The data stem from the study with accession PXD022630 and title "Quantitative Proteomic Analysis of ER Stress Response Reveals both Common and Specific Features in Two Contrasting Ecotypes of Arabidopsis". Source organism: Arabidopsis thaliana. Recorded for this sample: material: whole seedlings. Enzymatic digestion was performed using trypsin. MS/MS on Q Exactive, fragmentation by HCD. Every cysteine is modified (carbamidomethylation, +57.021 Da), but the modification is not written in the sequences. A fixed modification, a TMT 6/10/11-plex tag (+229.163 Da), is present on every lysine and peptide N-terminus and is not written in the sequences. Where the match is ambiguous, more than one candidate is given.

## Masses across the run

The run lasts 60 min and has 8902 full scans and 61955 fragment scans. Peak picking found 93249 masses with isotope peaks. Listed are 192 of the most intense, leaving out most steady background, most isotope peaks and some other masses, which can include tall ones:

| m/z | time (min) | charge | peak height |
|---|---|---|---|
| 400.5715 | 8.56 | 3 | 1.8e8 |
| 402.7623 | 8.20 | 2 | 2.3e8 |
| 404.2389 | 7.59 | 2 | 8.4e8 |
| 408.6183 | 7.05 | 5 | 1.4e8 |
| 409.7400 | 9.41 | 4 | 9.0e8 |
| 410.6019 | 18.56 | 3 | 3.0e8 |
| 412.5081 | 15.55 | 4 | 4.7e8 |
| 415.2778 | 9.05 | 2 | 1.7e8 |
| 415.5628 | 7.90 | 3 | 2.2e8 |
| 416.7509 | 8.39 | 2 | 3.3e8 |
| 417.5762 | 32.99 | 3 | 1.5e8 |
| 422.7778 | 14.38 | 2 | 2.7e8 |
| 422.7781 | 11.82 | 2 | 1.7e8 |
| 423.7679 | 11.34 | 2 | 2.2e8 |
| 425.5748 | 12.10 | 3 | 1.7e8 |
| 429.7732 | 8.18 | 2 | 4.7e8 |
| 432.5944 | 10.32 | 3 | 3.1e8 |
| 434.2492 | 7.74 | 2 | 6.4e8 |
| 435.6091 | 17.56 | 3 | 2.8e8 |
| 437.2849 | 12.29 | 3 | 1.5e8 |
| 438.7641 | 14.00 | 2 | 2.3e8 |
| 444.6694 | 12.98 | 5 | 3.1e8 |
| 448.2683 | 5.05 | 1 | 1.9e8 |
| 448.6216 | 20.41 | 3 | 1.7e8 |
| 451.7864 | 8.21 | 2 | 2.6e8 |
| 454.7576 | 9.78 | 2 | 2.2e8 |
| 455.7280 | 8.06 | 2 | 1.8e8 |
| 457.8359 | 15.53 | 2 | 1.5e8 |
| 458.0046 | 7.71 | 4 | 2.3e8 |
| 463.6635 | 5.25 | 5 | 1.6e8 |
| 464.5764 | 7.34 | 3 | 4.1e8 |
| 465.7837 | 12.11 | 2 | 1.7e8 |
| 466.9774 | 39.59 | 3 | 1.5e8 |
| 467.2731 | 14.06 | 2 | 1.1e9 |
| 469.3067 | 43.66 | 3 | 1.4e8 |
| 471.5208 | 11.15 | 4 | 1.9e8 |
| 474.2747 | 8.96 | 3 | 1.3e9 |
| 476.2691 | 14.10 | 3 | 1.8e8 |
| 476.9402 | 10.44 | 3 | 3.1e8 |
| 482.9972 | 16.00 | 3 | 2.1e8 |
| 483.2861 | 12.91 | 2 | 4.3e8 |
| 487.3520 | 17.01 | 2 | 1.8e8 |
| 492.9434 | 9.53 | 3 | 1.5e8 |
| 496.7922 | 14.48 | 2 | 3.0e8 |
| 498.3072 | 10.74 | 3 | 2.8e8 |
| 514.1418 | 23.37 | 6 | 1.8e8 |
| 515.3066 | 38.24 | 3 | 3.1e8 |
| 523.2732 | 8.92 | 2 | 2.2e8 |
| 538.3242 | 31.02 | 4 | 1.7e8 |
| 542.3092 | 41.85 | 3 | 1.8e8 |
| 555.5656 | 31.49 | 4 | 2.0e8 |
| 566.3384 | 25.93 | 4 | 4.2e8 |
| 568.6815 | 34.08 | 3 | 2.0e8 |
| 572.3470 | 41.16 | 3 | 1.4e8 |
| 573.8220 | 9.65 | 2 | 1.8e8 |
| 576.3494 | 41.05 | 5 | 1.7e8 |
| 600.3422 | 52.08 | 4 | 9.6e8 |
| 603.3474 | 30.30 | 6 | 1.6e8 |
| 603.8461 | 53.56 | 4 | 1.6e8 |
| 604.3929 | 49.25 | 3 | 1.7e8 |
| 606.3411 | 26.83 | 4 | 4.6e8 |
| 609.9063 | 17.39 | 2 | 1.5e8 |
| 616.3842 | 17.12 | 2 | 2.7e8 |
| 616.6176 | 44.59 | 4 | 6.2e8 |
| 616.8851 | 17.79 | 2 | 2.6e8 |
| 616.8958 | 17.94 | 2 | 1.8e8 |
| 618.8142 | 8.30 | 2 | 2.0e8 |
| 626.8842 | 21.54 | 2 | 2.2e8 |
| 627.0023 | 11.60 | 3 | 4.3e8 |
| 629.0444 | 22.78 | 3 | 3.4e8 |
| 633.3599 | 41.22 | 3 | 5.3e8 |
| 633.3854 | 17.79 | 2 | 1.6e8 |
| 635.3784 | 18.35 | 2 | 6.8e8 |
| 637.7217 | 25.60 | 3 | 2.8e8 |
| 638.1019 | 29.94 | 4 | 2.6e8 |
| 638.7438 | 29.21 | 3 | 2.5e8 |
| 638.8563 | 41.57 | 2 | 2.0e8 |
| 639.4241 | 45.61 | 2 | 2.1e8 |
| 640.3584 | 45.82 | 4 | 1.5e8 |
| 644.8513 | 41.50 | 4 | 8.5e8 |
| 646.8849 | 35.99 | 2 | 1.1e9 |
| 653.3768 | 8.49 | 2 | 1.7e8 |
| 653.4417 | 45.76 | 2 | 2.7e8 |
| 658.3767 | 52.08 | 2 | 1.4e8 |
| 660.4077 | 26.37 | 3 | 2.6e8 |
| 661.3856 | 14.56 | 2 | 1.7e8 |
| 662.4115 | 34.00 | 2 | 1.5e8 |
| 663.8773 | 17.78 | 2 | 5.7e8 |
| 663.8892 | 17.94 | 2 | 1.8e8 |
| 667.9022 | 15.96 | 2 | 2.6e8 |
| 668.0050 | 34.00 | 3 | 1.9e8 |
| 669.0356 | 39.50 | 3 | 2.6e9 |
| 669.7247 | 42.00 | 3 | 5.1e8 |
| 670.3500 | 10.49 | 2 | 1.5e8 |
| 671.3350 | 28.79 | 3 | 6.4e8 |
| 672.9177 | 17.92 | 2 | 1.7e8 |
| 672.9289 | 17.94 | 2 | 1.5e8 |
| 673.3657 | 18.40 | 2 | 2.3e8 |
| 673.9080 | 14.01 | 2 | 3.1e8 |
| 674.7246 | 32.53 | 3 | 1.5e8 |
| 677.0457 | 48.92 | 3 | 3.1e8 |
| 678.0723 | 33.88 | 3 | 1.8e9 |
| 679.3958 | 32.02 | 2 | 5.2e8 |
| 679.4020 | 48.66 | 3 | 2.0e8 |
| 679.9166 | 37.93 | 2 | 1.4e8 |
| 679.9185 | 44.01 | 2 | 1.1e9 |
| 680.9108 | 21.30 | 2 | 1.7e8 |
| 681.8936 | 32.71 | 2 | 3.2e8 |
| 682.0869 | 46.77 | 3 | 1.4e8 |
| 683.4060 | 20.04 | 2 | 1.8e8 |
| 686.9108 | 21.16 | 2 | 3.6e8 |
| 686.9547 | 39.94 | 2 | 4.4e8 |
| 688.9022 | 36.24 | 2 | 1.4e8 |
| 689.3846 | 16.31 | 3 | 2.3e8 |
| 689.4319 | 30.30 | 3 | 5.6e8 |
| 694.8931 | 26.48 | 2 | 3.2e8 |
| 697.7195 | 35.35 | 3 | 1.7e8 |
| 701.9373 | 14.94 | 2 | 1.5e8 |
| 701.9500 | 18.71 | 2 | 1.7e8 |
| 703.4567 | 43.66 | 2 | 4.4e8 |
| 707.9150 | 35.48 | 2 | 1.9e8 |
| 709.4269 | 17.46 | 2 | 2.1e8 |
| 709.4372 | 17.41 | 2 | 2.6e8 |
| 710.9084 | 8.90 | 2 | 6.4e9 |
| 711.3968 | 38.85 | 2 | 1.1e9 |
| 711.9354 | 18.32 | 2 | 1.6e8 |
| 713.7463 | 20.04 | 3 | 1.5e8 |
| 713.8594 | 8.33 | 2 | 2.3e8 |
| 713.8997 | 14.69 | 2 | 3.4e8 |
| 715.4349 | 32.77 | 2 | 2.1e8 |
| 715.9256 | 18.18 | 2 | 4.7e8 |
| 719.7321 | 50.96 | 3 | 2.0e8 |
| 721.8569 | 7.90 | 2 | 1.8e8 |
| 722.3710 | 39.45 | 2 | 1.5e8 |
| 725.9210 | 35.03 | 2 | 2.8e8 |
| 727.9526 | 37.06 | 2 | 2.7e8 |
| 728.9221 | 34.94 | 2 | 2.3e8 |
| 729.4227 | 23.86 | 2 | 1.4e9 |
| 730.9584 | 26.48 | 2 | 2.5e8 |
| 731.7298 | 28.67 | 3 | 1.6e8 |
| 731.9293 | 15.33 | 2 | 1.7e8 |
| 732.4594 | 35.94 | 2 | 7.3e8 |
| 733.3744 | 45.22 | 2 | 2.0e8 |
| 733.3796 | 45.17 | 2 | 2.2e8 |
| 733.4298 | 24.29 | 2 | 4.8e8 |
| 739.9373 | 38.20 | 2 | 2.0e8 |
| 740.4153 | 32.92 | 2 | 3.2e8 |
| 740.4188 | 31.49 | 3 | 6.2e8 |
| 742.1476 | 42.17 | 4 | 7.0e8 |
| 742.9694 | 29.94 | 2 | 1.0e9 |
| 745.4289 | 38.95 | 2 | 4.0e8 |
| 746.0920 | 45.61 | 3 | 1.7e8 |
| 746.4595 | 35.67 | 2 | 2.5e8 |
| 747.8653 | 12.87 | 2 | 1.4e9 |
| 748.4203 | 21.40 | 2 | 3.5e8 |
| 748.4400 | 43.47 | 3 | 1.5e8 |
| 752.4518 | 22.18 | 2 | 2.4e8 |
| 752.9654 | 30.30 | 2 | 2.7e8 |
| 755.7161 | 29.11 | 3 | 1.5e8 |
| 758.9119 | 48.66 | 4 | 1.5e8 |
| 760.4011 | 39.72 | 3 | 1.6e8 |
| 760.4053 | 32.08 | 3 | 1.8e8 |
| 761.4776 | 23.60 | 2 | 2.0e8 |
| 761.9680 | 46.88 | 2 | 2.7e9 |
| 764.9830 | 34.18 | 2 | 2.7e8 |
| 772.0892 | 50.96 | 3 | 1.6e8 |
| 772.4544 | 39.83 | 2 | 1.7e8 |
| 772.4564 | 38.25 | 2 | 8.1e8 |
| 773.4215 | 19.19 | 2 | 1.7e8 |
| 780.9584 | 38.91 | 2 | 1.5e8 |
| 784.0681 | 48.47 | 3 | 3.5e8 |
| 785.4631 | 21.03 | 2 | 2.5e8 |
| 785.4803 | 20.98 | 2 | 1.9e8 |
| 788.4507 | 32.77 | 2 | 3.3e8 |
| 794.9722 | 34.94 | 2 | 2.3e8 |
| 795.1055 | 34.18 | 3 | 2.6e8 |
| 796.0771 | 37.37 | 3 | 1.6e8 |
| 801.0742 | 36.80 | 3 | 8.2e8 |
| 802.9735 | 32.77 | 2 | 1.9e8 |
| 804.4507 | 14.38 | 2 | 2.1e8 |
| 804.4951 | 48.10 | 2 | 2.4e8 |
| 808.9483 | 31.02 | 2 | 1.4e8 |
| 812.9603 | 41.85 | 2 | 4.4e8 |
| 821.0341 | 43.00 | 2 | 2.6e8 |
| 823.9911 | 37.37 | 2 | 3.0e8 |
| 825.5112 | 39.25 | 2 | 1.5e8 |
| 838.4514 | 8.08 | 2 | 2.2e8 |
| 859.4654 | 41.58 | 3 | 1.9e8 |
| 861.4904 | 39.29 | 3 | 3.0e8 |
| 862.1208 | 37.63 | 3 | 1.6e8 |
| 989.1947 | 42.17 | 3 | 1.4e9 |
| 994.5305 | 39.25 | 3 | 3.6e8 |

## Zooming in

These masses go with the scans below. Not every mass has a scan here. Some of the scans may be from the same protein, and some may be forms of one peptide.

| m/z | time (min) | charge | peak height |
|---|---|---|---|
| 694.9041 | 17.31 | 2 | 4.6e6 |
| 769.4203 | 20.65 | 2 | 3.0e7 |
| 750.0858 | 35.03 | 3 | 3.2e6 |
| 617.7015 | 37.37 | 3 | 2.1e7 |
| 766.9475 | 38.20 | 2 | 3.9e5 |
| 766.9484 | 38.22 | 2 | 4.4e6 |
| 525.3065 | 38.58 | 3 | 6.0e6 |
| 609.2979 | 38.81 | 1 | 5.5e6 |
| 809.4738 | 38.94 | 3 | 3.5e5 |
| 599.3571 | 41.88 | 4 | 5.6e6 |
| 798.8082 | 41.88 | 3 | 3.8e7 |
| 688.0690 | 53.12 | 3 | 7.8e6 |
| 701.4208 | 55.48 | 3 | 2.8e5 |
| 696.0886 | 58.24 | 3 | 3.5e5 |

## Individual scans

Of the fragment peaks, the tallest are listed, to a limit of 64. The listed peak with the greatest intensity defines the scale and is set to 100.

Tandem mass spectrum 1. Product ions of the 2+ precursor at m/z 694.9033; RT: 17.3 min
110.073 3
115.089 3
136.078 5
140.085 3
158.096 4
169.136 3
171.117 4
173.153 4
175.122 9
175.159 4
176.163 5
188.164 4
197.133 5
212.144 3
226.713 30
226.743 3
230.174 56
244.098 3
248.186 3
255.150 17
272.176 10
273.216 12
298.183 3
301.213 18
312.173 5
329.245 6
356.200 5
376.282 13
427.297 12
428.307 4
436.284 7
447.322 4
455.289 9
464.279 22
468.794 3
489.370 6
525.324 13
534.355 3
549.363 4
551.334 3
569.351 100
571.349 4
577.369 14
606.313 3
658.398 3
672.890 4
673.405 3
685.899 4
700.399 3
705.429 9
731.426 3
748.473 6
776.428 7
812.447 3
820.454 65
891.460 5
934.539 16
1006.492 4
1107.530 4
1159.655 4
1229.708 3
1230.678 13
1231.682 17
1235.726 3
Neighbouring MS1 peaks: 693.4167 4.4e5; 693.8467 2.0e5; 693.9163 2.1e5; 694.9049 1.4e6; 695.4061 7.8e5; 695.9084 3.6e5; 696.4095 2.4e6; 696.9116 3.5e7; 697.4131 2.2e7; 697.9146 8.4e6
Call: AYIQDPVTPR
Conf.: confident
Matched peaks: 175.122: y1, 272.176: y2, 569.351: y5, 812.447: y7, 301.213: b1, 464.279: b2, 577.369: b3, 705.429: b4, 820.454: b5, 158.096: y1-NH3, 255.150: y2-NH3, 356.200: y3-NH3, 551.334: y5-H2O, 273.216: a1, 436.284: a2, 549.363: a3, 685.899: precursor-H2O 2+, 169.136: int PV-CO, 197.133: int PV, 244.098: int QD, 298.183: int PVT, 136.078: immonium Y, 230.174: whole tag

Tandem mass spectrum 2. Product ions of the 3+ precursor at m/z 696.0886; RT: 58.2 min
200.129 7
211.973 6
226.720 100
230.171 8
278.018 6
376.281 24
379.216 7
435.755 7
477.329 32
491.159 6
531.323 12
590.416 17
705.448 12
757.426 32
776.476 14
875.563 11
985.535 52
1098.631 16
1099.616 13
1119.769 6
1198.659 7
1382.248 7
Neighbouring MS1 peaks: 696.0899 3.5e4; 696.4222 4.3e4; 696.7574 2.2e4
Call: MLGPEIDLIVADITK
Conf.: confident
Matched peaks: 376.281: y1, 477.329: y2, 590.416: y3, 705.448: y4, 776.476: y5, 875.563: y6, 531.323: b3, 757.426: b5, 985.535: b7, 1098.631: b8, 230.171: whole tag, 1099.616: b8 isotope

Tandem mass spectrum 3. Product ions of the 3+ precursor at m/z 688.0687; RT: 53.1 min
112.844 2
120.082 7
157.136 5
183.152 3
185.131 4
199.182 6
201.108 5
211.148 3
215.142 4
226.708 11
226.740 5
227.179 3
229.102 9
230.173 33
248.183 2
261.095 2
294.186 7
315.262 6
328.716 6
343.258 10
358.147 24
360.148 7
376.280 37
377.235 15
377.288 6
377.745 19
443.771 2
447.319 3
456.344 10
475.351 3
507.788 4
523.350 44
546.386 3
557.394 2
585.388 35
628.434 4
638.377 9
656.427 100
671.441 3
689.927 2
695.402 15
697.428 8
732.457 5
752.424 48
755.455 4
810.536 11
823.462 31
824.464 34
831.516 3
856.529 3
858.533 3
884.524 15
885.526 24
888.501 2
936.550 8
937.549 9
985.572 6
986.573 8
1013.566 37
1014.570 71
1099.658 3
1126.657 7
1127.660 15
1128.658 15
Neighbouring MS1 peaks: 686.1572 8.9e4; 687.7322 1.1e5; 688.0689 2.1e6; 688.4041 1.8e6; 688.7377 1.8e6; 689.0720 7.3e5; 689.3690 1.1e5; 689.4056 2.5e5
Call: ILEAPMEIIAGGDFK
Conf.: confident
Matched peaks: 376.280: y1, 523.350: y2, 638.377: y3, 695.402: y4, 752.424: y5, 823.462: y6, 936.550: y7, 343.258: b1, 456.344: b2, 585.388: b3, 656.427: b4, 884.524: b6, 1013.566: b7, 1126.657: b8, 315.262: a1, 557.394: a3, 628.434: a4, 856.529: a6, 985.572: a7, 157.136: int IA-CO, 185.131: int IA, 199.182: int II-CO, 201.108: int PM-CO, 227.179: int II, 229.102: int PM, 261.095: int ME, 358.147: int PME, 120.082: immonium F, 230.173: whole tag, 377.288: y1 isotope, 937.549: y7 isotope

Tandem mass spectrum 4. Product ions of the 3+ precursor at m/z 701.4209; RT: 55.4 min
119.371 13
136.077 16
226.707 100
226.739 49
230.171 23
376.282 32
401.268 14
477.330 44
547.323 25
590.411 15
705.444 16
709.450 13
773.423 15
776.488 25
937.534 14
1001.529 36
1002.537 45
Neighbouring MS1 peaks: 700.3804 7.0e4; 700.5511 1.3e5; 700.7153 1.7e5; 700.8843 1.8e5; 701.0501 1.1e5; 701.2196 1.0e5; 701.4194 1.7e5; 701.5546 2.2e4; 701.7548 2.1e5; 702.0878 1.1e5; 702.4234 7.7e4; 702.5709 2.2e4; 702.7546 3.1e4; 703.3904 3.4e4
Relative to scan 2, this peptide measures about 16.00 Da heavier. Recurring here: scan 2's y1, y2, y3, y4 and y5. Shifted by that mass: scan 2's b3 to 547.323, b5 to 773.423, b7 to 1001.529.
Call: M(ox)LGPEIDLIVADITK
Conf.: confident
Matched peaks: 376.282: y1, 477.330: y2, 590.411: y3, 705.444: y4, 776.488: y5, 547.323: b3, 773.423: b5, 1001.529: b7, 230.171: y2-H2O 2+, 937.534: b7-CH4SO, 1002.537: b7 isotope

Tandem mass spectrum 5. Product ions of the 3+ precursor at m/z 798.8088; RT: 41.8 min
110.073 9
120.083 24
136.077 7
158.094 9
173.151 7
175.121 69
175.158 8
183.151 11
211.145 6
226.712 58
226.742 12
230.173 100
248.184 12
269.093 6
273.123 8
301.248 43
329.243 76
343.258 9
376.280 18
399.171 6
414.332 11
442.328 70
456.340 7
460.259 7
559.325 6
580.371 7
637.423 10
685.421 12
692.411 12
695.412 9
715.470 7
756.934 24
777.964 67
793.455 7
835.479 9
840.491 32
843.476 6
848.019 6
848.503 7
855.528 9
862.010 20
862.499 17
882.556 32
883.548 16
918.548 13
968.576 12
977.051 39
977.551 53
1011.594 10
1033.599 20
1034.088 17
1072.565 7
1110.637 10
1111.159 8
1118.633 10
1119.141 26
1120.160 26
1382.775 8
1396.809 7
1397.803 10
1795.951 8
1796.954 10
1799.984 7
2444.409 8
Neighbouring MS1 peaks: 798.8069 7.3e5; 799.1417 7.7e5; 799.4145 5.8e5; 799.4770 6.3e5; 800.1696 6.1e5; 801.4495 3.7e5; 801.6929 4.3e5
Call: VLPWDGKEEPLLVVADR
Conf.: confident
Matched peaks: 175.121: y1, 460.259: y4, 559.325: y5, 882.556: y8, 1011.594: y9, 777.964: y12 2+, 835.479: y13 2+, 977.051: y15 2+, 1033.599: y16 2+, 329.243: b1, 442.328: b2, 840.491: b5, 692.411: b8 2+, 756.934: b9 2+, 862.010: b11 2+, 918.548: b12 2+, 1110.637: b16 2+, 158.094: y1-NH3, 273.123: y2-NH3, 301.248: a1, 414.332: a2, 183.151: int LP-CO, 211.145: int LP, 399.171: int PWD, 230.173: whole tag, 862.499: b11 2+ isotope, 883.548: y8 isotope, 977.551: y15 2+ isotope, 1034.088: y16 2+ isotope

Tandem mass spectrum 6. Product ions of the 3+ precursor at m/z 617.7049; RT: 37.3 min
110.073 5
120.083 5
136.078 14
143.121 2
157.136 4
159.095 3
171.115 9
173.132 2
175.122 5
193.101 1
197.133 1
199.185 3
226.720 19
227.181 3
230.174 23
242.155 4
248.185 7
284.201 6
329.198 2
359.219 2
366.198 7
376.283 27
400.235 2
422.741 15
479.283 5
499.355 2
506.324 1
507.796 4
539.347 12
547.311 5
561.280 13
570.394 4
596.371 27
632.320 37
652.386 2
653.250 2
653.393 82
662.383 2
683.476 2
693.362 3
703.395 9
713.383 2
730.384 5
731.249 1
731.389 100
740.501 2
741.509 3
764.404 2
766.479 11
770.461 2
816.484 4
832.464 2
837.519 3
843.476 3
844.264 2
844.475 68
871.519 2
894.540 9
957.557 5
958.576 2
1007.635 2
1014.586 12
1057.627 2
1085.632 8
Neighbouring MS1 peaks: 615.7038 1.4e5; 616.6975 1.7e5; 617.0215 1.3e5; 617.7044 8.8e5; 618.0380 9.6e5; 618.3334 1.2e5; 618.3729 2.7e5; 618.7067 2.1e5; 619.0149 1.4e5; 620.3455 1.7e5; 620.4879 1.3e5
Call: ESDAVLLGAIGGYK
Conf.: confident
Matched peaks: 376.283: y1, 539.347: y2, 596.371: y3, 653.393: y4, 766.479: y5, 837.519: y6, 894.540: y7, 1007.635: y8, 359.219: b1, 561.280: b3, 632.320: b4, 731.389: b5, 844.475: b6, 957.557: b7, 1014.586: b8, 1085.632: b9, 713.383: b5-H2O, 703.395: a5, 816.484: a6, 1057.627: a9, 143.121: int AV-CO, 171.115: int AV, 199.185: int LL-CO, 227.181: int LL, 242.155: int LGA, 284.201: int AVL, 136.078: immonium Y, 230.174: whole tag, 958.576: b7 isotope

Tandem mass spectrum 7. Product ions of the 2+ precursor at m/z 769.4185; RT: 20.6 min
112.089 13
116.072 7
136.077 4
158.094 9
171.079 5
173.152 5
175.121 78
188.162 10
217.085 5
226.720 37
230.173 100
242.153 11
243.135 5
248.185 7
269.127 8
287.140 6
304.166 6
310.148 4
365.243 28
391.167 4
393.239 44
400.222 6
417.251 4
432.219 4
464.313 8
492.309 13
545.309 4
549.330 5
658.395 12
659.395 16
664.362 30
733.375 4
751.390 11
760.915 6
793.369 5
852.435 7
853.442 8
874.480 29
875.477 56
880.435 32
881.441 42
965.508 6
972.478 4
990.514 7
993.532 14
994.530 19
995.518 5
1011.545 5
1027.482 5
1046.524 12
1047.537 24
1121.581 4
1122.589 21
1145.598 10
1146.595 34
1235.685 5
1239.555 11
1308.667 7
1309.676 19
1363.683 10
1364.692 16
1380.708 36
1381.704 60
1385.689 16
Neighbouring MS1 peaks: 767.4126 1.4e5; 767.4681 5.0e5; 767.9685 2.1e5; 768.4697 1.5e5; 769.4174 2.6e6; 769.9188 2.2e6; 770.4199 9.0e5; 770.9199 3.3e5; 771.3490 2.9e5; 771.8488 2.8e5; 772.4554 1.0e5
Call: YVGDSELQLER
Conf.: confident
Matched peaks: 175.121: y1, 304.166: y2, 417.251: y3, 545.309: y4, 658.395: y5, 874.480: y7, 1046.524: y9, 1145.598: y10, 393.239: b1, 492.309: b2, 549.330: b3, 664.362: b4, 751.390: b5, 880.435: b6, 993.532: b7, 1121.581: b8, 158.094: y1-NH3, 287.140: y2-NH3, 400.222: y3-NH3, 972.478: y8-NH3, 733.375: b5-H2O, 365.243: a1, 464.313: a2, 852.435: a6, 112.089: immonium R-NH3, 136.077: immonium Y, 230.173: whole tag, 853.442: a6 isotope

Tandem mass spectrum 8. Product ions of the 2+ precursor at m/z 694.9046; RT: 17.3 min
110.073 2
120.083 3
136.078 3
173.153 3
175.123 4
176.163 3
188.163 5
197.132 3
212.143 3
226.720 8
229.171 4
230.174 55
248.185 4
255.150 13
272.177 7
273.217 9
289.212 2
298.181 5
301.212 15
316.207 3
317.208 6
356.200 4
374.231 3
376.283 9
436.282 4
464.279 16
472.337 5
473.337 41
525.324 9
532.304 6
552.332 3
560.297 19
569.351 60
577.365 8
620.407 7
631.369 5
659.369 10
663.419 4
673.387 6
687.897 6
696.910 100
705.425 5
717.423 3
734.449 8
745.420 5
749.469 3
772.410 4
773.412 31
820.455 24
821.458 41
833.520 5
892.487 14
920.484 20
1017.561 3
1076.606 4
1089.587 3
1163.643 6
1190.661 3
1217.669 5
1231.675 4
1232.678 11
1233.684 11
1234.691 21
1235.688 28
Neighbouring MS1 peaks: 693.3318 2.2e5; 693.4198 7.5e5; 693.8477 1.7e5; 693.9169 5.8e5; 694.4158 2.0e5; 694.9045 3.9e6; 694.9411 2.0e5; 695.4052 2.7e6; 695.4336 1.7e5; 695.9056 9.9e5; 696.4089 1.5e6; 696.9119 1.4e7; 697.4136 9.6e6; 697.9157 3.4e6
Same precursor as scan 1 and at about the same time. Shared peaks include scan 1's b1, b2, b3, b4, b5, y1, y2 and y5.
Call: AYIQDPVTPR
Conf.: confident
Matched peaks: 175.123: y1, 272.177: y2, 569.351: y5, 301.212: b1, 464.279: b2, 577.365: b3, 705.425: b4, 820.455: b5, 255.150: y2-NH3, 356.200: y3-NH3, 273.217: a1, 436.282: a2, 298.181: int PVT, 136.078: immonium Y, 230.174: whole tag

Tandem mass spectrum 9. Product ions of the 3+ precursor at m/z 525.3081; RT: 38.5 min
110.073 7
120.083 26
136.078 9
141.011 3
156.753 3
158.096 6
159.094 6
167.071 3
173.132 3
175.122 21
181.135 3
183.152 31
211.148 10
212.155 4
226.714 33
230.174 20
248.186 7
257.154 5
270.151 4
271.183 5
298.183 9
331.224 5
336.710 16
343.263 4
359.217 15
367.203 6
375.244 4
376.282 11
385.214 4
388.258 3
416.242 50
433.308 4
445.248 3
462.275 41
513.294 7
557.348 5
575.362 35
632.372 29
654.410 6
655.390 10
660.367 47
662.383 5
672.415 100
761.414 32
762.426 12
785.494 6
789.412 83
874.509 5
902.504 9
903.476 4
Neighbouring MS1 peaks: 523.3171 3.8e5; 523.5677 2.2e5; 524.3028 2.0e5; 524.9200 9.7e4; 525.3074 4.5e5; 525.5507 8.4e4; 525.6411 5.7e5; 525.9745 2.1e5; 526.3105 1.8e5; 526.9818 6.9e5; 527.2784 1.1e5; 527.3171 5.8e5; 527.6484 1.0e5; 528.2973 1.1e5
Call: EGPFELPLSSIR
Conf.: confident
Matched peaks: 175.122: y1, 375.244: y3, 462.275: y4, 575.362: y5, 672.415: y6, 336.710: y6 2+, 359.217: b1, 416.242: b2, 513.294: b3, 660.367: b4, 789.412: b5, 902.504: b6, 158.096: y1-NH3, 271.183: y2-NH3, 445.248: y4-NH3, 557.348: y5-H2O, 654.410: y6-H2O, 655.390: y6-NH3, 331.224: a1, 632.372: a4, 761.414: a5, 874.509: a6, 183.152: int LP-CO, 211.148: int LP, 298.183: int PLS, 385.214: int PLSS, 120.083: immonium F, 230.174: whole tag, 212.155: int LP isotope, 762.426: a5 isotope

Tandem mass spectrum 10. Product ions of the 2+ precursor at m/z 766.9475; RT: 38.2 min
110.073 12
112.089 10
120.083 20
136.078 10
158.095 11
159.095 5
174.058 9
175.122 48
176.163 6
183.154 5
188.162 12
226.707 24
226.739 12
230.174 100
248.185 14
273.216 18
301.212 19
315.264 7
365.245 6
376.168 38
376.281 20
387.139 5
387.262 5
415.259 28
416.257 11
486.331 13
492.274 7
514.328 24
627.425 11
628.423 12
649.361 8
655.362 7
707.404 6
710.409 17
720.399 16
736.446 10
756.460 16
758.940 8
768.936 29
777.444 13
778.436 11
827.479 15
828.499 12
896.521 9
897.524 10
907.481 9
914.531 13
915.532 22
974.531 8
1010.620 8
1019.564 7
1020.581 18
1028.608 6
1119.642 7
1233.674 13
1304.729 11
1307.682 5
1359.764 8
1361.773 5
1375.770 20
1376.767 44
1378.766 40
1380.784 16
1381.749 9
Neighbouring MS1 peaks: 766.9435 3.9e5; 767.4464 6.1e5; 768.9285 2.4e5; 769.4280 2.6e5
Call: ANVLEASILW(diox)R
Conf.: probable
Matched peaks: 175.122: y1, 777.444: y6, 1019.564: y8, 301.212: b1, 415.259: b2, 514.328: b3, 627.425: b4, 756.460: b5, 914.531: b7, 158.095: y1-NH3, 376.168: y2-NH3, 896.521: b7-H2O, 273.216: a1, 387.262: a2, 486.331: a3, 112.089: immonium R-NH3, 159.095: immonium W, 230.174: whole tag, 416.257: b2 isotope, 778.436: y6 isotope, 897.524: b7-H2O isotope

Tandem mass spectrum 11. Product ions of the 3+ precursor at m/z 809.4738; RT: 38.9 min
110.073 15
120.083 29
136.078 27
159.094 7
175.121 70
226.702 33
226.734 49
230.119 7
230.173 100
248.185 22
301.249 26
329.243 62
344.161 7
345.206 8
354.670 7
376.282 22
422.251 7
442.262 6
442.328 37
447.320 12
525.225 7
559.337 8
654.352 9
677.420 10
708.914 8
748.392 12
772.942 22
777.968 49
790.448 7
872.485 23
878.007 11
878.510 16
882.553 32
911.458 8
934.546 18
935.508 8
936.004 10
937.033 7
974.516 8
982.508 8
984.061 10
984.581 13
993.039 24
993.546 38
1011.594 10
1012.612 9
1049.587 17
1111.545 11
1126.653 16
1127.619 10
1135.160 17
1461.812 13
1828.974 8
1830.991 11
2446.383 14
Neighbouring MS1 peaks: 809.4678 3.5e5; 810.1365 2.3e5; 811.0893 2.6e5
Against scan 5, this peptide measures about 31.99 Da heavier. Recurring here: that scan's b1, b2, y1, y8, y9 and y12 2+. Moved by the same mass, divided by the ion's charge: that scan's b5 to 872.485, b9 2+ to 772.942, b11 2+ to 878.007, b12 2+ to 934.546, b16 2+ to 1126.653.
Call: VLPW(diox)DGKEEPLLVVADR
Conf.: probable
Matched peaks: 175.121: y1, 882.553: y8, 1011.594: y9, 777.968: y12 2+, 993.039: y15 2+, 1049.587: y16 2+, 329.243: b1, 442.328: b2, 872.485: b5, 772.942: b9 2+, 878.007: b11 2+, 934.546: b12 2+, 1126.653: b16 2+, 344.161: y3-NH3, 935.508: y14-H2O 2+, 936.004: y14-NH3 2+, 301.249: a1, 748.392: int W(diox)DGK, 159.094: immonium W, 230.173: whole tag, 878.510: b11 2+ isotope, 993.546: y15 2+ isotope, 1012.612: y9 isotope

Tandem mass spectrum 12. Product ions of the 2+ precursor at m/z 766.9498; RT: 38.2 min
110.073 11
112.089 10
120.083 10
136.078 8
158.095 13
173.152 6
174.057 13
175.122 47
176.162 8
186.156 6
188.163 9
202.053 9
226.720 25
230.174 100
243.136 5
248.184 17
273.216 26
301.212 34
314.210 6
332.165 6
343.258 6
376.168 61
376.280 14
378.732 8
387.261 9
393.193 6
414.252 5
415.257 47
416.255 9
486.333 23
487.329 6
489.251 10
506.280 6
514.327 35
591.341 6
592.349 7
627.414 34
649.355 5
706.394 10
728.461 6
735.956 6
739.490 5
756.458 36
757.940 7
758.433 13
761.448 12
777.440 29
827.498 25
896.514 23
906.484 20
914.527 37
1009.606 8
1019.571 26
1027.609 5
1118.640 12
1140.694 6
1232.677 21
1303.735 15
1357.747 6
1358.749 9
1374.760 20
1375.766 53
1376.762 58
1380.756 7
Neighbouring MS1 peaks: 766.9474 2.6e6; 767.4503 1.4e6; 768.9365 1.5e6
Same precursor as scan 10 and at about the same time. Recurring here: that scan's b2, b3, b4, b5, b7, y1, y6 and y8.
Call: ANVLEASILW(diox)R
Conf.: probable
Matched peaks: 175.122: y1, 393.193: y2, 506.280: y3, 706.394: y5, 777.440: y6, 906.484: y7, 1019.571: y8, 1118.640: y9, 1232.677: y10, 301.212: b1, 415.257: b2, 514.327: b3, 627.414: b4, 756.458: b5, 827.498: b6, 914.527: b7, 1027.609: b8, 1140.694: b9, 158.095: y1-NH3, 376.168: y2-NH3, 489.251: y3-NH3, 896.514: b7-H2O, 1009.606: b8-H2O, 273.216: a1, 387.261: a2, 486.333: a3, 728.461: a5, 757.940: precursor-H2O 2+, 758.433: precursor-NH3 2+, 243.136: int LE, 314.210: int SIL, 332.165: int LW(diox), 112.089: immonium R-NH3, 230.174: whole tag, 416.255: b2 isotope, 487.329: a3 isotope

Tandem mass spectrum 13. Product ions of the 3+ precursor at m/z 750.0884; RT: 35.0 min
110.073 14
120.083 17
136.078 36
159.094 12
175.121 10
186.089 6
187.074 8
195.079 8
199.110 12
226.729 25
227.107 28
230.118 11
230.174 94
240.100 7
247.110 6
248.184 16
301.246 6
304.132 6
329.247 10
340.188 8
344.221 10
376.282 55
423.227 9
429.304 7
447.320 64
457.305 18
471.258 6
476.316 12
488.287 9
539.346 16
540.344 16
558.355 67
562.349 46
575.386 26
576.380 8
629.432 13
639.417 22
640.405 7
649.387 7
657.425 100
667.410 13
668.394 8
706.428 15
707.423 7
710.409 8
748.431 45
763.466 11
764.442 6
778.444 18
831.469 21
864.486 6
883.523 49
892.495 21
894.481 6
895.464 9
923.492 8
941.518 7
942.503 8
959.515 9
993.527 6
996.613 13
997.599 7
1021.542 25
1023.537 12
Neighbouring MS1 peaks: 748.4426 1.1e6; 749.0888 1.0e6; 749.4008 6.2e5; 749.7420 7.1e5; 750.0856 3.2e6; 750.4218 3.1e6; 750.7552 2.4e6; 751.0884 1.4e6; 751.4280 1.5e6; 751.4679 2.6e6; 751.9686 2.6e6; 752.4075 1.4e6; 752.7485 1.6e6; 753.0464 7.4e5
Call: NLTVPELTQQM(ox)WDAK
Conf.: confident
Matched peaks: 376.282: y1, 447.320: y2, 562.349: y3, 748.431: y4, 895.464: y5, 1023.537: y6, 344.221: b1, 457.305: b2, 558.355: b3, 657.425: b4, 883.523: b6, 996.613: b7, 429.304: y2-H2O, 831.469: y5-CH4SO, 540.344: b3-H2O, 639.417: b4-H2O, 629.432: a4, 187.074: int DA, 199.110: int PE-CO, 227.107: int PE, 230.118: int TQ, 340.188: int PEL, 471.258: int LTQQ, 159.094: immonium W, 230.174: whole tag

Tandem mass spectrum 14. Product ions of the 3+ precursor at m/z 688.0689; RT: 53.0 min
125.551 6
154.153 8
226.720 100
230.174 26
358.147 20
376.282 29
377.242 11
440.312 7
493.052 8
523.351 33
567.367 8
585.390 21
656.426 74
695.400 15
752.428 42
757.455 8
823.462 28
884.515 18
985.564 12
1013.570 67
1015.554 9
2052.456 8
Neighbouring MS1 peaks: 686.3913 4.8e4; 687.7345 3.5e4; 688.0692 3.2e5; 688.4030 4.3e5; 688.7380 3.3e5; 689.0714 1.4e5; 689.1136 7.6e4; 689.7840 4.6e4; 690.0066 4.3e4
The same precursor as scan 3 and at about the same time. Recurring here: scan 3's b4, b6, b7, y1, y2, y4, y5 and y6.
Call: ILEAPMEIIAGGDFK
Conf.: confident
Matched peaks: 376.282: y1, 523.351: y2, 695.400: y4, 752.428: y5, 823.462: y6, 585.390: b3, 656.426: b4, 884.515: b6, 1013.570: b7, 985.564: a7, 358.147: int PME, 230.174: whole tag

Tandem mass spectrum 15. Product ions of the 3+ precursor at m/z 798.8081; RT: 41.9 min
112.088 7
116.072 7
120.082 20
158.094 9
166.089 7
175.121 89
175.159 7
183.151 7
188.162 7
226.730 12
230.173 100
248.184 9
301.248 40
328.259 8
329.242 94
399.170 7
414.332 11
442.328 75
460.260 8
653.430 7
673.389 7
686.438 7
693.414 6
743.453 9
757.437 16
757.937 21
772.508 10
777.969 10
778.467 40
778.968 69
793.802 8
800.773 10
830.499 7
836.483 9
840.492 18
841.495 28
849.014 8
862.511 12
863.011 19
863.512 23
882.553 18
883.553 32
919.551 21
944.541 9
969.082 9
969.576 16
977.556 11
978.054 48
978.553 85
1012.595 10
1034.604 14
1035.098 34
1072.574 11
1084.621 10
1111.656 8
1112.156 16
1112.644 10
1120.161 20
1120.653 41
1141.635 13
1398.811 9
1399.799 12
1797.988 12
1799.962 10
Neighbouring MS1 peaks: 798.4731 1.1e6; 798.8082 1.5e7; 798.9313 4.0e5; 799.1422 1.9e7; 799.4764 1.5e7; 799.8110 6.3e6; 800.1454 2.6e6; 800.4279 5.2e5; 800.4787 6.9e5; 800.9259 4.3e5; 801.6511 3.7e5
Same precursor as scan 5 and at about the same time. Recurring here: that scan's b1, b2, b5, y1, y4, y8 and y12 2+.
Call: VLPWDGKEEPLLVVADR
Conf.: probable
Matched peaks: 175.121: y1, 460.260: y4, 882.553: y8, 777.969: y12 2+, 329.242: b1, 442.328: b2, 840.492: b5, 158.094: y1-NH3, 301.248: a1, 414.332: a2, 399.170: int PWD, 673.389: int GKEE, 112.088: immonium R-NH3, 230.173: whole tag

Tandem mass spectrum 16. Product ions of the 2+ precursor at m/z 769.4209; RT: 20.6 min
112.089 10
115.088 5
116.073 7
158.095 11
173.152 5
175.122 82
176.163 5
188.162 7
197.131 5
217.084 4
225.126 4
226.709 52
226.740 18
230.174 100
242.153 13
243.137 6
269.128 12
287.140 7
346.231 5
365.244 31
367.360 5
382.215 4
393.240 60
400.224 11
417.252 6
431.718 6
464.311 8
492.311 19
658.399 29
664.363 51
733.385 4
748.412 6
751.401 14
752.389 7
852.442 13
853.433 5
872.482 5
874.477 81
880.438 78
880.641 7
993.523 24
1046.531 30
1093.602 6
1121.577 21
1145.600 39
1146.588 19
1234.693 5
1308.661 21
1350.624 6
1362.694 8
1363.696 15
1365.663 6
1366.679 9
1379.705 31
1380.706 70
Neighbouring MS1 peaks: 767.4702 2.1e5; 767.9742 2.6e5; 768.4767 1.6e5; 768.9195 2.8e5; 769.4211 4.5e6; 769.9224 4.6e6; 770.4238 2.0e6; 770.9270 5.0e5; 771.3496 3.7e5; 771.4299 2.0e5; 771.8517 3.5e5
The same precursor as scan 7 and at about the same time. Shared peaks include that scan's b7, b8, y1, y3, y5, y7, y9 and y10.
Call: YVGDSELQLER
Conf.: confident
Matched peaks: 175.122: y1, 417.252: y3, 658.399: y5, 874.477: y7, 1046.531: y9, 1145.600: y10, 393.240: b1, 492.311: b2, 664.363: b4, 751.401: b5, 880.438: b6, 993.523: b7, 1121.577: b8, 158.095: y1-NH3, 287.140: y2-NH3, 400.224: y3-NH3, 733.385: b5-H2O, 365.244: a1, 464.311: a2, 852.442: a6, 1093.602: a8, 217.084: int SE, 225.126: int EL-H2O, 242.153: int LQ, 243.137: int EL, 112.089: immonium R-NH3, 230.174: whole tag, 853.433: a6 isotope, 1146.588: y10 isotope

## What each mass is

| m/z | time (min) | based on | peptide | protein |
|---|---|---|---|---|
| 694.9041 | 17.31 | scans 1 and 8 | AYIQDPVTPR | NAD(P)-binding Rossmann-fold superfamily protein (F4JRN8) |
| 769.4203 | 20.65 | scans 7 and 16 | YVGDSELQLER | TUBB7 |
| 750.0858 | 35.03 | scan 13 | NLTVPELTQQM(ox)WDAK | TUBB7 |
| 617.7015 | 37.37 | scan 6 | ESDAVLLGAIGGYK | IMDH2 |
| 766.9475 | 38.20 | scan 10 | ANVLEASILW(diox)R | IMDH2 |
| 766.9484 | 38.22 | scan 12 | ANVLEASILW(diox)R | IMDH2 |
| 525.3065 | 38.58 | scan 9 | EGPFELPLSSIR | NAD(P)-binding Rossmann-fold superfamily protein (F4JRN8) |
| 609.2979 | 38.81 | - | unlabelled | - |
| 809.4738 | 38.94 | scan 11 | VLPW(diox)DGKEEPLLVVADR | RAF1.2 |
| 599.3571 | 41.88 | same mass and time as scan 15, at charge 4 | VLPWDGKEEPLLVVADR | RAF1.2 |
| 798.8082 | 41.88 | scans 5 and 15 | VLPWDGKEEPLLVVADR | RAF1.2 |
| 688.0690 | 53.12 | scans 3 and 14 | ILEAPMEIIAGGDFK | RAF1.2 |
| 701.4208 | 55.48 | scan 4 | M(ox)LGPEIDLIVADITK | NAD(P)-binding Rossmann-fold superfamily protein (F4JRN8) |
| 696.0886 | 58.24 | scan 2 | MLGPEIDLIVADITK | NAD(P)-binding Rossmann-fold superfamily protein (F4JRN8) |

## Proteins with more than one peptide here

- Scans 1, 2, 4, 8 and 9: 3 peptides of NAD(P)-binding Rossmann-fold superfamily protein (At4g18810, F4JRN8). These scans cover residues 162-176 and 421-442 of its 627 residues.
- Scans 3, 5, 11, 14 and 15: 2 peptides of Rubisco accumulation factor 1.2, chloroplastic (RAF1.2, Q9SR19). These scans cover residues 319-333 and 371-387 of its 449 residues.
- Scans 6, 10 and 12: 2 peptides of 3-isopropylmalate dehydrogenase 2, chloroplastic (IMDH2, P93832). These scans cover residues 105-118 and 233-243 of its 405 residues.
- Scans 7, 13 and 16: 2 peptides of Tubulin beta-7 chain (TUBB7, P29515). These scans cover residues 36-46 and 283-297 of its 449 residues.